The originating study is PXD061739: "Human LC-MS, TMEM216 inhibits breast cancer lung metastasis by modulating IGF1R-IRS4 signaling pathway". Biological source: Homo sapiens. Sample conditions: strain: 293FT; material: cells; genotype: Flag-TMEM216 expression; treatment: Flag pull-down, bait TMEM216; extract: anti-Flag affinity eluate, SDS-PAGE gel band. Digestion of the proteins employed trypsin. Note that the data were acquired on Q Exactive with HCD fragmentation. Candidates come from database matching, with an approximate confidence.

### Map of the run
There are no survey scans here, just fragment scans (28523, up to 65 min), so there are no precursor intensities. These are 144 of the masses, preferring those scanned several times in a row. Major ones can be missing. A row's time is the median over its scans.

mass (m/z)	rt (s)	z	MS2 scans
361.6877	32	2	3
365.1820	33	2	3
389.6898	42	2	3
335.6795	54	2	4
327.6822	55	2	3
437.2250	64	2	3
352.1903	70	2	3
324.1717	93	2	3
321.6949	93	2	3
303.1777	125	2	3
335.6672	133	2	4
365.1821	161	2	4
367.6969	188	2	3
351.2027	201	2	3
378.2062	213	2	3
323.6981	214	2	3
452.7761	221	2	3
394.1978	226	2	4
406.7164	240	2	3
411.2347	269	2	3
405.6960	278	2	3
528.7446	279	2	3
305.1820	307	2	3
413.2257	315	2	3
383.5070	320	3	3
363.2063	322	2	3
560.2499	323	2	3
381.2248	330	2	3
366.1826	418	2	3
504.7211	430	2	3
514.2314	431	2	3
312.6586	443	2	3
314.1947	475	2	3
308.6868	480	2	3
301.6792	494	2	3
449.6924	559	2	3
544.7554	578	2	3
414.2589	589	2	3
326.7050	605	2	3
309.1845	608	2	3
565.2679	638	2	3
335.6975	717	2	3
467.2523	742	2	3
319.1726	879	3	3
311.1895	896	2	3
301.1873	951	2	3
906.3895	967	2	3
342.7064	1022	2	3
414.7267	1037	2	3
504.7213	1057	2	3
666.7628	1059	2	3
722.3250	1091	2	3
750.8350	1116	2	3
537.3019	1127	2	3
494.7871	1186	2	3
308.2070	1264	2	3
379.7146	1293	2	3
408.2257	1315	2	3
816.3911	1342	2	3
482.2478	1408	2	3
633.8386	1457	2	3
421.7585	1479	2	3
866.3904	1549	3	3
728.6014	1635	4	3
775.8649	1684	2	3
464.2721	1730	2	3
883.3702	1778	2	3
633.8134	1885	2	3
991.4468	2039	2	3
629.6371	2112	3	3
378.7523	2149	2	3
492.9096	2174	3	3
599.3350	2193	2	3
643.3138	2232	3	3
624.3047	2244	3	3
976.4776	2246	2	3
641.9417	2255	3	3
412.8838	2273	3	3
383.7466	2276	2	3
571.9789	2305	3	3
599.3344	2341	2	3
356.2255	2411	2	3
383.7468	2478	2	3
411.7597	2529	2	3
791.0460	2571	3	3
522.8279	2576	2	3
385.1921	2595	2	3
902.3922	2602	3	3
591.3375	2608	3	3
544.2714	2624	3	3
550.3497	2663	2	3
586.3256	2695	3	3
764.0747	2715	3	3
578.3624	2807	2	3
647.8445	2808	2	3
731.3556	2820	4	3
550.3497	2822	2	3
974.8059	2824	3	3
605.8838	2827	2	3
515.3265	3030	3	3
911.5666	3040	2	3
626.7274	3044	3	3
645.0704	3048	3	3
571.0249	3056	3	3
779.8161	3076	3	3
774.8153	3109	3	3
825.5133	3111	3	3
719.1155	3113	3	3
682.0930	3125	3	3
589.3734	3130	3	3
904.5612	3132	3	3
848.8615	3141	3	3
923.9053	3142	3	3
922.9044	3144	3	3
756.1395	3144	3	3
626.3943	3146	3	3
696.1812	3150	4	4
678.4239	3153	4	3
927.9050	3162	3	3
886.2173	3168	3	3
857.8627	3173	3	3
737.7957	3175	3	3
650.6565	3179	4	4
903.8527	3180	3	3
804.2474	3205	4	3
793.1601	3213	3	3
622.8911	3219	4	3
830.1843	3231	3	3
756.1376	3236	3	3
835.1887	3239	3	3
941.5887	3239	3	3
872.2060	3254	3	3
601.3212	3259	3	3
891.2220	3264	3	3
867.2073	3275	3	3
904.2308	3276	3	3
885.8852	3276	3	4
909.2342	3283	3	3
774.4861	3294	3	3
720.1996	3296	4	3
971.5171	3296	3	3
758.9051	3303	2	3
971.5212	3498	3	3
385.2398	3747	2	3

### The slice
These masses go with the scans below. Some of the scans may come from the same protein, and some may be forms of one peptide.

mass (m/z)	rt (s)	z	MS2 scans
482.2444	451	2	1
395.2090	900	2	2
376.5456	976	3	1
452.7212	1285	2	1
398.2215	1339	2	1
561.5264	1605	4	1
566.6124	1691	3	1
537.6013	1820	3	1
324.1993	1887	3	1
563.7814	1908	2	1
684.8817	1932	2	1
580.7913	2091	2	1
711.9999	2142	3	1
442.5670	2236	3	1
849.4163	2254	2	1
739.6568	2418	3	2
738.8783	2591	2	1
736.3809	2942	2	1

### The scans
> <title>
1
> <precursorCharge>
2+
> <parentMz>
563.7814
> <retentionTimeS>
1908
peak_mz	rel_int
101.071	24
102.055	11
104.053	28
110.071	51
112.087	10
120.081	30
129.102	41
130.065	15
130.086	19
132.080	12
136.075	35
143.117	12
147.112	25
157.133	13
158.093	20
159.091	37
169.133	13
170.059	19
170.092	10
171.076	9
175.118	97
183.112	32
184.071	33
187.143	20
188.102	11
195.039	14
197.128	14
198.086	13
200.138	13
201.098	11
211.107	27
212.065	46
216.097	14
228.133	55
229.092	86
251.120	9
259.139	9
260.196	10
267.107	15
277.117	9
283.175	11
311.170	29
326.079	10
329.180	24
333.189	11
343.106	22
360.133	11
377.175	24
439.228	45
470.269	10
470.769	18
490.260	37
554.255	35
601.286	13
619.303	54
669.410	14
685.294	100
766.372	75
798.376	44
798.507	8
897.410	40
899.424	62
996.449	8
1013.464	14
Call: LNTIMDYTR 99%
What each peak is:
  104.053 imm. M
  112.087 imm. R-NH3
  136.075 imm. Y
  158.093 y1-NH3
  175.118 y1
  200.138 a2
  211.107 b2-NH3
  228.133 b2
  259.139 y2-NH3
  311.170 b3-H2O
  329.180 b3
  439.228 y3
  554.255 y4
  685.294 y5
  798.376 y6
  899.424 y7
  996.449 y8-NH3
  1013.464 y8

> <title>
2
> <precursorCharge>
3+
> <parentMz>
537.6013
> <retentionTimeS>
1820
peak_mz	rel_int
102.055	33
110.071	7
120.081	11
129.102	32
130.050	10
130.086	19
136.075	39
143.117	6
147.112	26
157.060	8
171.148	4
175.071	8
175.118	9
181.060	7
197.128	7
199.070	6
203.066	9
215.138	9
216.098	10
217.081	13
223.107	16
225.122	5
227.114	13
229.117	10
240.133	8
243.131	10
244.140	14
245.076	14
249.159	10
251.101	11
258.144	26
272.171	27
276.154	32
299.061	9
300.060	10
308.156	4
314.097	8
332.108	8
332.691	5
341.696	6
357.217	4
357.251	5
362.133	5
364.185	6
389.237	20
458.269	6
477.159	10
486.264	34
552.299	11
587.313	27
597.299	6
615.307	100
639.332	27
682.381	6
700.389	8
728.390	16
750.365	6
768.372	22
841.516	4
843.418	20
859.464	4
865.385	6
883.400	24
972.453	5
Call: SRLEELDESYIEK 99%
What each peak is:
  102.055 imm. E
  129.102 y1-H2O
  130.086 y1-NH3
  136.075 imm. Y
  147.112 y1
  199.070 internal-ES-H2O
  215.138 internal-LE-CO
  217.081 internal-ES
  223.107 internal-SY-CO
  225.122 internal-LE-H2O
  227.114 b2-NH3
  229.117 internal-LD
  243.131 internal-LE
  244.140 b2
  245.076 internal-DE
  251.101 internal-SY
  258.144 y2-H2O
  276.154 y2
  308.156 b5^2+
  314.097 internal-DES-H2O
  332.108 internal-DES
  364.185 internal-SYI
  389.237 y3
  458.269 a4
  486.264 b4
  552.299 y4
  587.313 a5
  597.299 b5-H2O
  615.307 b5
  639.332 y5
  728.390 b6
  750.365 y6-H2O
  768.372 y6
  843.418 b7
  865.385 y7-H2O
  883.400 y7
  972.453 b8

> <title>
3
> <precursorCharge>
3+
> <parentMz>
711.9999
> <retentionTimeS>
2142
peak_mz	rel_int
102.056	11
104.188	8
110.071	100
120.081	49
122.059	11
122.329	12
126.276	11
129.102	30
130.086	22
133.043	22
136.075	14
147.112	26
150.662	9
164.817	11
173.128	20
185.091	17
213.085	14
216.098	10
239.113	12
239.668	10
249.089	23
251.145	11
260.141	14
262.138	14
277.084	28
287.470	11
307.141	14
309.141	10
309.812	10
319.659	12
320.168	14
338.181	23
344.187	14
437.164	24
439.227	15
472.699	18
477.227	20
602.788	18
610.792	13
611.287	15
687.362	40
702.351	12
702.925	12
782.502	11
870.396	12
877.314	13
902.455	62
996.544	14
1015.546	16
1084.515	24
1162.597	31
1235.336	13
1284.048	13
Call: M(ox)EGLEC(cam)HVFIGGTPLSQDK 99%
What each peak is:
  102.056 imm. E
  110.071 imm. H
  120.081 imm. F
  129.102 y1-H2O
  130.086 y1-NH3
  133.043 imm. C(cam)
  147.112 y1
  213.085 b2-CH4SO
  216.098 internal-SQ
  249.089 a2
  262.138 y2
  277.084 b2
  344.187 y6^2+
  437.164 b7^2+
  477.227 y4
  687.362 y6
  902.455 y9
  1015.546 y10
  1162.597 y11

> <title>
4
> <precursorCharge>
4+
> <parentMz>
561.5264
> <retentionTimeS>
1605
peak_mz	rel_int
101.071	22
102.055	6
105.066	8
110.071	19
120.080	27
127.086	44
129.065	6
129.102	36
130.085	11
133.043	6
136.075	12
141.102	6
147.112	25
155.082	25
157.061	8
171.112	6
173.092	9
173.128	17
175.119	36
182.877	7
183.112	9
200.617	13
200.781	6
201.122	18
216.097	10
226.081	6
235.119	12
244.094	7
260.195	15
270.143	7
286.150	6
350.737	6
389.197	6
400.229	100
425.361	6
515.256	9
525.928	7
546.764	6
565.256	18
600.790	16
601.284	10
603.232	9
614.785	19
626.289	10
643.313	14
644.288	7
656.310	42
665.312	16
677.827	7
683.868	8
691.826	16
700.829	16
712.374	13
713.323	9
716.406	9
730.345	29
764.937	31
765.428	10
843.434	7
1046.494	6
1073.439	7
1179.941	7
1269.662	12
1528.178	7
Call: LSSFYHHEAGVTALSQDPQR 99%
What each peak is:
  101.071 imm. Q
  102.055 imm. E
  110.071 imm. H
  120.080 imm. F
  129.065 internal-AG
  136.075 imm. Y
  155.082 internal-TA-H2O
  173.092 internal-TA
  173.128 a2
  175.119 y1
  183.112 b2-H2O
  200.617 y3^2+
  201.122 b2
  216.097 internal-SQ
  244.094 internal-QD
  270.143 b3-H2O
  286.150 y2-NH3
  400.229 y3
  515.256 y4
  565.256 b10^2+
  614.785 b11^2+
  626.289 y5-NH3
  643.313 y5
  656.310 b12-H2O^2+
  665.312 b12^2+
  677.827 y13-NH3^2+
  691.826 b13-H2O^2+
  700.829 b13^2+
  713.323 y6-NH3
  730.345 y6
  843.434 y7

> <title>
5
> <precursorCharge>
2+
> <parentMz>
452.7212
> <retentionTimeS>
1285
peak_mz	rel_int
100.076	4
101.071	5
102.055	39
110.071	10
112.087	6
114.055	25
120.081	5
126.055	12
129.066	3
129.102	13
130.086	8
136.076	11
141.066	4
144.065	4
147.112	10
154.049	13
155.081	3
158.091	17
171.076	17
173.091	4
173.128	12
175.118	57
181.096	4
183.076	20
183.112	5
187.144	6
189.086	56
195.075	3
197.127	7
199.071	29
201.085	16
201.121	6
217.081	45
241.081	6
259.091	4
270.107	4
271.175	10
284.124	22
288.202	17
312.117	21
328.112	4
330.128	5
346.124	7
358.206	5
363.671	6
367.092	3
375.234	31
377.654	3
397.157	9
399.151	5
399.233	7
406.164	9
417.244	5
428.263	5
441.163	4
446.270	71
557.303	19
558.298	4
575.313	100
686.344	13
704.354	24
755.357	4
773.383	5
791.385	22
Call: (ac)-ASEEASLR 99%
What each peak is:
  102.055 imm. E
  112.087 imm. R-NH3
  114.055 b1
  158.091 y1-NH3
  173.091 a2
  173.128 internal-SL-CO
  175.118 y1
  183.076 b2-H2O
  183.112 internal-SL-H2O
  189.086 internal-SE-CO
  199.071 internal-SE-H2O
  201.085 b2
  201.121 internal-SL
  217.081 internal-SE
  241.081 internal-EE-H2O
  259.091 internal-EE
  271.175 y2-NH3
  288.202 y2
  312.117 b3-H2O
  328.112 internal-SEE-H2O
  330.128 b3
  346.124 internal-SEE
  358.206 y3-NH3
  375.234 y3
  428.263 y4-H2O
  441.163 b4-H2O
  446.270 y4
  557.303 y5-H2O
  575.313 y5
  686.344 y6-H2O
  704.354 y6
  791.385 y7

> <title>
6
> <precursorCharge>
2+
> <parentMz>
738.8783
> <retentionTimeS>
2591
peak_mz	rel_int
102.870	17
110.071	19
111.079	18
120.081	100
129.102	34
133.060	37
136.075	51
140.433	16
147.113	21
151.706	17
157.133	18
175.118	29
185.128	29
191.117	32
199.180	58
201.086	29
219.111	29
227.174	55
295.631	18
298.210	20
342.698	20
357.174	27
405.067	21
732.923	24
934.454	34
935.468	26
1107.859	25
Call: unknown

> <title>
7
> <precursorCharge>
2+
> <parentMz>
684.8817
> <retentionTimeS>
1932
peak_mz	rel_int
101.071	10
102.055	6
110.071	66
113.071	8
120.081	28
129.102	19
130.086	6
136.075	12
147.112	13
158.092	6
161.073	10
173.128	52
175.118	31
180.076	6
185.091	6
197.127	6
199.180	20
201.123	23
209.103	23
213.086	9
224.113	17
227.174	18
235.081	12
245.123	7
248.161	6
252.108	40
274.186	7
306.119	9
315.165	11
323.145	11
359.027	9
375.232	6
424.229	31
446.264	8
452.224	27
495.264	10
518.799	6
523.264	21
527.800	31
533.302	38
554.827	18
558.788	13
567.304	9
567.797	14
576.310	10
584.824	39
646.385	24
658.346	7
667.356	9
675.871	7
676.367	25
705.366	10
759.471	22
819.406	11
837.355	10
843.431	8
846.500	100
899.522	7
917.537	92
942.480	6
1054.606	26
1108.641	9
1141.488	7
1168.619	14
Call: SINHASLISALSR 99%
What each peak is:
  110.071 imm. H
  158.092 y1-NH3
  173.128 a2
  175.118 y1
  199.180 internal-LI-CO
  201.123 b2
  209.103 internal-HA
  224.113 internal-NH-CO
  227.174 internal-LI
  245.123 y2-NH3
  252.108 internal-NH
  315.165 b3
  323.145 internal-NHA
  375.232 y3
  424.229 a4
  452.224 b4
  495.264 a5
  518.799 y10-H2O^2+
  523.264 b5
  527.800 y10^2+
  533.302 y5
  576.310 y11-NH3^2+
  584.824 y11^2+
  646.385 y6
  675.871 precursor-H2O^2+
  676.367 precursor-NH3^2+
  705.366 b7-H2O
  759.471 y7
  846.500 y8
  899.522 y9-H2O
  917.537 y9
  1054.606 y10

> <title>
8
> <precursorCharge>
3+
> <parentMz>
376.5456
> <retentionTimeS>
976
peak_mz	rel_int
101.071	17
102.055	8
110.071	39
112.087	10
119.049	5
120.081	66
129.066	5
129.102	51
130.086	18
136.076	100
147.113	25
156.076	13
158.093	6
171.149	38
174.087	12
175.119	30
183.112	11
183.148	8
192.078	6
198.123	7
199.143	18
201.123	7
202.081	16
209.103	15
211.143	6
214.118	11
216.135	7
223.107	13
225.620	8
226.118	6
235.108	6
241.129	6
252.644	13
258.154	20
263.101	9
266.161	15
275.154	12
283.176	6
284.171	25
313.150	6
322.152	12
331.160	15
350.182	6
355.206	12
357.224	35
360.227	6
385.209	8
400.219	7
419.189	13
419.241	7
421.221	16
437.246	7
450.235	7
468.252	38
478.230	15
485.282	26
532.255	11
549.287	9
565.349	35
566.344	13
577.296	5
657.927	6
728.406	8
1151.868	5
Call: VVNSYPLAHK 99%
What each peak is:
  110.071 imm. H
  129.102 y1-H2O
  130.086 y1-NH3
  136.076 imm. Y
  147.113 y1
  171.149 a2
  199.143 b2
  266.161 y2-H2O
  283.176 y5^2+
  284.171 y2
  355.206 y3
  400.219 b4
  419.241 internal-PLAH
  565.349 y5
  728.406 y6

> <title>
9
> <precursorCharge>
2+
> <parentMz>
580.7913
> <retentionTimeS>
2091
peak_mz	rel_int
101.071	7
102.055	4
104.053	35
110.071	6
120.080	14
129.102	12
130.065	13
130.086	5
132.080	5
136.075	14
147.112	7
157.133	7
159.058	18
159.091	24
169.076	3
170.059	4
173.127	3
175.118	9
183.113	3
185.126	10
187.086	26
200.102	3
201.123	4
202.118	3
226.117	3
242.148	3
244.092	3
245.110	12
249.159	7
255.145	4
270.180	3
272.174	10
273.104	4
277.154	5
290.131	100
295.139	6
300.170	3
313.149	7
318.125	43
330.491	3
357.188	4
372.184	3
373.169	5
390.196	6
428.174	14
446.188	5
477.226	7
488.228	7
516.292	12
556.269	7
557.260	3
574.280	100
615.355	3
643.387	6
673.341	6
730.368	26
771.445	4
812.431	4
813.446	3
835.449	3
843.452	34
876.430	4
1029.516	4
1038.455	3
Call: MWLGVPSQDK 99%
What each peak is:
  101.071 imm. Q
  104.053 imm. M
  129.102 y1-H2O
  130.086 y1-NH3
  147.112 y1
  159.091 imm. W
  244.092 internal-QD
  245.110 y2-NH3
  270.180 internal-LGV
  272.174 internal-WL-CO
  290.131 a2
  295.139 internal-PSQ-H2O
  300.170 internal-WL
  313.149 internal-PSQ
  318.125 b2
  357.188 internal-WLG
  372.184 y3-H2O
  373.169 y3-NH3
  390.196 y3
  428.174 internal-PSQD
  477.226 y4
  488.228 b4
  556.269 y5-H2O
  557.260 y5-NH3
  574.280 y5
  673.341 y6
  730.368 y7
  843.452 y8

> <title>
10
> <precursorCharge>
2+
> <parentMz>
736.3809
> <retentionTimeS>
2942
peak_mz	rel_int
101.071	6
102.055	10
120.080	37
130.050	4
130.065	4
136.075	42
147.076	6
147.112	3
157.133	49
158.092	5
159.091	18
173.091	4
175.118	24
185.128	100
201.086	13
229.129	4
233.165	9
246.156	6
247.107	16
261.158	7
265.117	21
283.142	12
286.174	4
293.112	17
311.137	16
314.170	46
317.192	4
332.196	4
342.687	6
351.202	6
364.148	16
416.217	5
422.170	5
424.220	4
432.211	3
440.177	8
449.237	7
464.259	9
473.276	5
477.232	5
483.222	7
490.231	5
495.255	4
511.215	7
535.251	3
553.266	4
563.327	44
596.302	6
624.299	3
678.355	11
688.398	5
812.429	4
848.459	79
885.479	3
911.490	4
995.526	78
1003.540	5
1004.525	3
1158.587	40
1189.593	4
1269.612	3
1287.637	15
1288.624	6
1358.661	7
Call: LAEYFIGDVFAAR 99%
What each peak is:
  102.055 imm. E
  120.080 imm. F
  136.075 imm. Y
  157.133 a2
  158.092 y1-NH3
  173.091 internal-AE-CO
  175.118 y1
  185.128 b2
  201.086 internal-AE
  229.129 y2-NH3
  233.165 internal-FI-CO
  246.156 y2
  261.158 internal-FI
  265.117 internal-EY-CO
  283.142 internal-YF-CO
  286.174 a3
  293.112 internal-EY
  311.137 internal-YF
  314.170 b3
  317.192 y3
  364.148 internal-AEY
  416.217 y8-NH3^2+
  422.170 internal-EYF-H2O
  424.220 internal-YFI
  440.177 internal-EYF
  449.237 a4
  464.259 y4
  477.232 b4
  511.215 internal-AEYF
  553.266 internal-EYFI
  563.327 y5
  596.302 a5
  624.299 b5
  678.355 y6
  848.459 y8
  995.526 y9
  1158.587 y10
  1269.612 y11-H2O
  1287.637 y11
  1358.661 y12

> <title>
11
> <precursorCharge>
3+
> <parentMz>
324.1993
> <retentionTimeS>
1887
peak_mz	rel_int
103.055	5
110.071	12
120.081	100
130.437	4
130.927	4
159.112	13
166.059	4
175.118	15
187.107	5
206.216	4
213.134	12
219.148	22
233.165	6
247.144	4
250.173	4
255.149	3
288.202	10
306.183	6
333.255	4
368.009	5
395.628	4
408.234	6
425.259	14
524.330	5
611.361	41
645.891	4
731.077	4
Call: LFVSVHLR 99%
What each peak is:
  110.071 imm. H
  120.081 imm. F
  159.112 internal-VS-CO
  175.118 y1
  187.107 internal-VS
  213.134 y3^2+
  219.148 internal-FV-CO
  233.165 a2
  247.144 internal-FV
  288.202 y2
  306.183 y5^2+
  408.234 y3-NH3
  425.259 y3
  524.330 y4
  611.361 y5

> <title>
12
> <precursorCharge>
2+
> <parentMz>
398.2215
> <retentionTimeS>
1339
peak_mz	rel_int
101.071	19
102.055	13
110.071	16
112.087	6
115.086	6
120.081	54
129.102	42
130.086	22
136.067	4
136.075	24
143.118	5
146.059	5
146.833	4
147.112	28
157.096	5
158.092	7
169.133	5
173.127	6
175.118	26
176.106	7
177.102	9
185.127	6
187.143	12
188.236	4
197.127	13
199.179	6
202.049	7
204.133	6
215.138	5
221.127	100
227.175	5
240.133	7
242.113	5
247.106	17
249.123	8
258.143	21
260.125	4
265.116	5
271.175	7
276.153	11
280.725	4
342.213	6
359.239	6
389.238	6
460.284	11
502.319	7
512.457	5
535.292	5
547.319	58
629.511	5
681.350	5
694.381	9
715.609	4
Call: TFSTALR 99%
What each peak is:
  112.087 imm. R-NH3
  120.081 imm. F
  158.092 y1-NH3
  175.118 y1
  185.127 internal-AL
  221.127 a2
  242.113 internal-STA-H2O
  249.123 b2
  260.125 internal-STA
  271.175 y2-NH3
  342.213 y3-NH3
  359.239 y3
  460.284 y4
  547.319 y5
  694.381 y6

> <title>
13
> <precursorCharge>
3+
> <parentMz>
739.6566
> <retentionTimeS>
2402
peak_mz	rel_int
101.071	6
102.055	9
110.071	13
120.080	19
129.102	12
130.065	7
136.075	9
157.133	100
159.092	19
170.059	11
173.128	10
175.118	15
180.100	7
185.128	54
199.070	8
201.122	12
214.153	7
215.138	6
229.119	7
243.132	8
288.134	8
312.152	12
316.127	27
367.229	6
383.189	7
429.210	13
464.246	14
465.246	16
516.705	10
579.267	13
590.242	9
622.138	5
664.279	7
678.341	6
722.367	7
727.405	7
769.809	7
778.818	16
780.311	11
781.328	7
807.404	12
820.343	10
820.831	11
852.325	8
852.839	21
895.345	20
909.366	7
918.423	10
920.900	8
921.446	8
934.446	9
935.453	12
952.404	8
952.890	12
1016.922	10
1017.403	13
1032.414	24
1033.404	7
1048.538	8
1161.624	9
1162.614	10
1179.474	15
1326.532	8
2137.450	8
Call: ALESLM(ox)TEFFHDC(cam)TTNER 90%
What each peak is:
  102.055 imm. E
  110.071 imm. H
  120.080 imm. F
  157.133 a2
  173.128 internal-SL-CO
  175.118 y1
  185.128 b2
  201.122 internal-SL
  215.138 internal-LE-CO
  243.132 internal-LE
  383.189 b4-H2O
  516.705 y8^2+
  590.242 y9^2+
  769.809 y12-H2O^2+
  778.818 y12^2+
  780.311 y6
  820.343 y13-CH4SO^2+
  852.325 y13^2+
  895.345 y7
  952.404 y15^2+
  1016.922 y16^2+
  1032.414 y8
  1179.474 y9
  1326.532 y10
Likely interfering peptide: WELLQQVDTSTR (2+, m/z 738.38): b2 316.127, b3 429.210, y4 464.246, y5 579.267, y6 678.341, y8 934.446

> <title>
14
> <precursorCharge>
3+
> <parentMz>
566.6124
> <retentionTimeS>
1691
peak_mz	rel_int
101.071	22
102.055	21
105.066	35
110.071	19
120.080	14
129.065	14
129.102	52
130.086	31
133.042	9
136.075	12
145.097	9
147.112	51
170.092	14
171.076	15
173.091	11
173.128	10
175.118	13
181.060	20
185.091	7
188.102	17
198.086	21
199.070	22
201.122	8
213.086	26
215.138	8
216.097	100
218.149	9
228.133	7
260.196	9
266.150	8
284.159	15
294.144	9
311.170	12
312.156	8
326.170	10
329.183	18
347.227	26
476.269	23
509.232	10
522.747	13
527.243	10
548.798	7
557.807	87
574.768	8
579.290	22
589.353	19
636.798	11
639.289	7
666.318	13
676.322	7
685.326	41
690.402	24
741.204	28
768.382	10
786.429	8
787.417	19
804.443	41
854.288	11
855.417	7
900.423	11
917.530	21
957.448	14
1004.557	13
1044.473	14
Call: SQLPDLSGPHSYSPGR 99%
What each peak is:
  101.071 imm. Q
  110.071 imm. H
  136.075 imm. Y
  175.118 y1
  188.102 a2
  198.086 b2-H2O
  199.070 b2-NH3
  216.097 b2
  311.170 b3-H2O
  312.156 b3-NH3
  326.170 internal-LPD
  329.183 b3
  522.747 y10^2+
  579.290 y5
  636.798 y12^2+
  666.318 y6
  676.322 b13-H2O^2+
  685.326 b13^2+
  900.423 y8
  957.448 y9
  1044.473 y10

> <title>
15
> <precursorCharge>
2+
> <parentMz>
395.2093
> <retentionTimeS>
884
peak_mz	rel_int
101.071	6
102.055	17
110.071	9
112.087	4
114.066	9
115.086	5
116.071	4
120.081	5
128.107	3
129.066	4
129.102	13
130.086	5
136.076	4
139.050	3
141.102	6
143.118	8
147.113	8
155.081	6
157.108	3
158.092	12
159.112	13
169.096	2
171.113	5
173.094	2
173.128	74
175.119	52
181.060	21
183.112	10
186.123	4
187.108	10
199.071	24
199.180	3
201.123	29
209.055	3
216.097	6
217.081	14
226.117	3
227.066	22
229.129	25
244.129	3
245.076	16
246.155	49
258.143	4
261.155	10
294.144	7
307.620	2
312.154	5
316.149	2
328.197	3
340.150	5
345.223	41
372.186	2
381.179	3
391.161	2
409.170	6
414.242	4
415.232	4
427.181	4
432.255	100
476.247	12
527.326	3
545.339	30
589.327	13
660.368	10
Call: EDLSVAR 99%
What each peak is:
  102.055 a1
  112.087 imm. R-NH3
  143.118 internal-VA-CO
  157.108 y1-H2O
  158.092 y1-NH3
  159.112 internal-SV-CO
  169.096 internal-SV-H2O
  171.113 internal-VA
  173.128 internal-LS-CO
  175.119 y1
  183.112 internal-LS-H2O
  187.108 internal-SV
  201.123 internal-LS
  217.081 a2
  227.066 b2-H2O
  229.129 y2-NH3
  245.076 b2
  246.155 y2
  258.143 internal-SVA
  316.149 internal-DLS
  328.197 y3-NH3
  340.150 b3-H2O
  345.223 y3
  414.242 y4-H2O
  415.232 y4-NH3
  427.181 b4-H2O
  432.255 y4
  527.326 y5-H2O
  545.339 y5
  660.368 y6

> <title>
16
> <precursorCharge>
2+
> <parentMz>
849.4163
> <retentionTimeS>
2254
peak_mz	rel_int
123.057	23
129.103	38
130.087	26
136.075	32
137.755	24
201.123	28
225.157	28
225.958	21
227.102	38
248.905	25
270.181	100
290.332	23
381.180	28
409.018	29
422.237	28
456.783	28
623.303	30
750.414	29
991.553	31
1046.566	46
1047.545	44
Call: LGVLAM(ox)SC(cam)INELM(ox)SK 60%
What each peak is:
  129.103 y1-H2O
  130.087 y1-NH3
  270.181 b3
  381.180 y3
  623.303 y5

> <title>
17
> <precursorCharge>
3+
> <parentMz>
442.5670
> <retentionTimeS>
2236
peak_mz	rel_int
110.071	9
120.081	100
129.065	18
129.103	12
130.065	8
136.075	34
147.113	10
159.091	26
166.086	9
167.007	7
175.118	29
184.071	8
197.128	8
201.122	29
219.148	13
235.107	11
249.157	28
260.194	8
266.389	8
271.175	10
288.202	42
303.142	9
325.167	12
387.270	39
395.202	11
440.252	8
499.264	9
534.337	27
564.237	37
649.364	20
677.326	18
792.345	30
Call: YREDLDFVLR 99%
What each peak is:
  120.081 imm. F
  136.075 imm. Y
  175.118 y1
  271.175 y2-NH3
  288.202 y2
  303.142 b2-NH3
  387.270 y3
  534.337 y4
  564.237 b4
  649.364 y5
  677.326 b5
  792.345 b6

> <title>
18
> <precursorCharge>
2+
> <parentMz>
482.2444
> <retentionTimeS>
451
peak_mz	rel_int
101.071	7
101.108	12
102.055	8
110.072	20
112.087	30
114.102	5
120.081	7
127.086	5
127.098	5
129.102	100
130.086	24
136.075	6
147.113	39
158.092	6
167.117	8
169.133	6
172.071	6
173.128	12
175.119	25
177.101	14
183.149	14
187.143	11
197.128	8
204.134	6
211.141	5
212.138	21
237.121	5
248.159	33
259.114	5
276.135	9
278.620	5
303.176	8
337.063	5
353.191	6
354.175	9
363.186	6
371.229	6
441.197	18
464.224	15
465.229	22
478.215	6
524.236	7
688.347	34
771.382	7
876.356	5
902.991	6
Call: KM(ox)PLDDTK 99%
What each peak is:
  101.108 a1
  129.102 y1-H2O
  130.086 y1-NH3
  147.113 y1
  212.138 b2-CH4SO
  248.159 y2
  259.114 b2-NH3
  276.135 b2
  363.186 y3
  441.197 internal-PLDD
  478.215 y4
  688.347 y6
  771.382 y7-CH4SO

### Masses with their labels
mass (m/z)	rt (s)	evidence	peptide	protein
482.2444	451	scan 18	KM(ox)PLDDTK	XPO6
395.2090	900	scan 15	EDLSVAR	XPO6
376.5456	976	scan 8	VVNSYPLAHK	DDX20
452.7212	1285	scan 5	(ac)-ASEEASLR	XPO6
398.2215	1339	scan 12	TFSTALR	NBAS
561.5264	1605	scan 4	LSSFYHHEAGVTALSQDPQR	ANKLE2
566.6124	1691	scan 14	SQLPDLSGPHSYSPGR	ANKLE2
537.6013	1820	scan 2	SRLEELDESYIEK	XPO6
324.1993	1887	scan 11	LFVSVHLR	XPO6
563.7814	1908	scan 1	LNTIMDYTR	ABCC1 (or a close relative)
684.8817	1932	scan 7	SINHASLISALSR	XPO6
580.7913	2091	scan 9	MWLGVPSQDK	XPO6
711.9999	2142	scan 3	M(ox)EGLEC(cam)HVFIGGTPLSQDK	DDX20
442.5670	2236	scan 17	YREDLDFVLR	ABCC1
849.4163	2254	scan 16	LGVLAM(ox)SC(cam)INELM(ox)SK (uncertain)	XPO6, if the peptide is right
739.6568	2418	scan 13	ALESLM(ox)TEFFHDC(cam)TTNER	XPO6
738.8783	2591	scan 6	unknown	-
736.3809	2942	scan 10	LAEYFIGDVFAAR	XPO6

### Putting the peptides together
- Scans 1 and 17: 2 peptides of Multidrug resistance-associated protein 1 (ABCC1, P33527). These scans cover residues 1302-1311 and 1488-1496 of its 1531 residues. 1 of the peptides could also come from a close relative.
- Scans 2, 5, 7, 9, 10, 11, 13, 15 and 18: 9 peptides of Exportin-6 (XPO6, Q96QU8). These scans cover residues 2-27, 75-84, 162-168, 358-370, 377-384, 567-579, 748-760 and 775-782 of its 1125 residues. Scan 16 may belong here too.
- Scans 3 and 8: 2 peptides of Probable ATP-dependent RNA helicase DDX20 (DDX20, Q9UHI6). These scans cover residues 157-175 and 282-291 of its 824 residues.
- Scans 4 and 14: 2 peptides of Ankyrin repeat and LEM domain-containing protein 2 (ANKLE2, Q86XL3). These scans cover residues 117-136 and 884-899 of its 938 residues.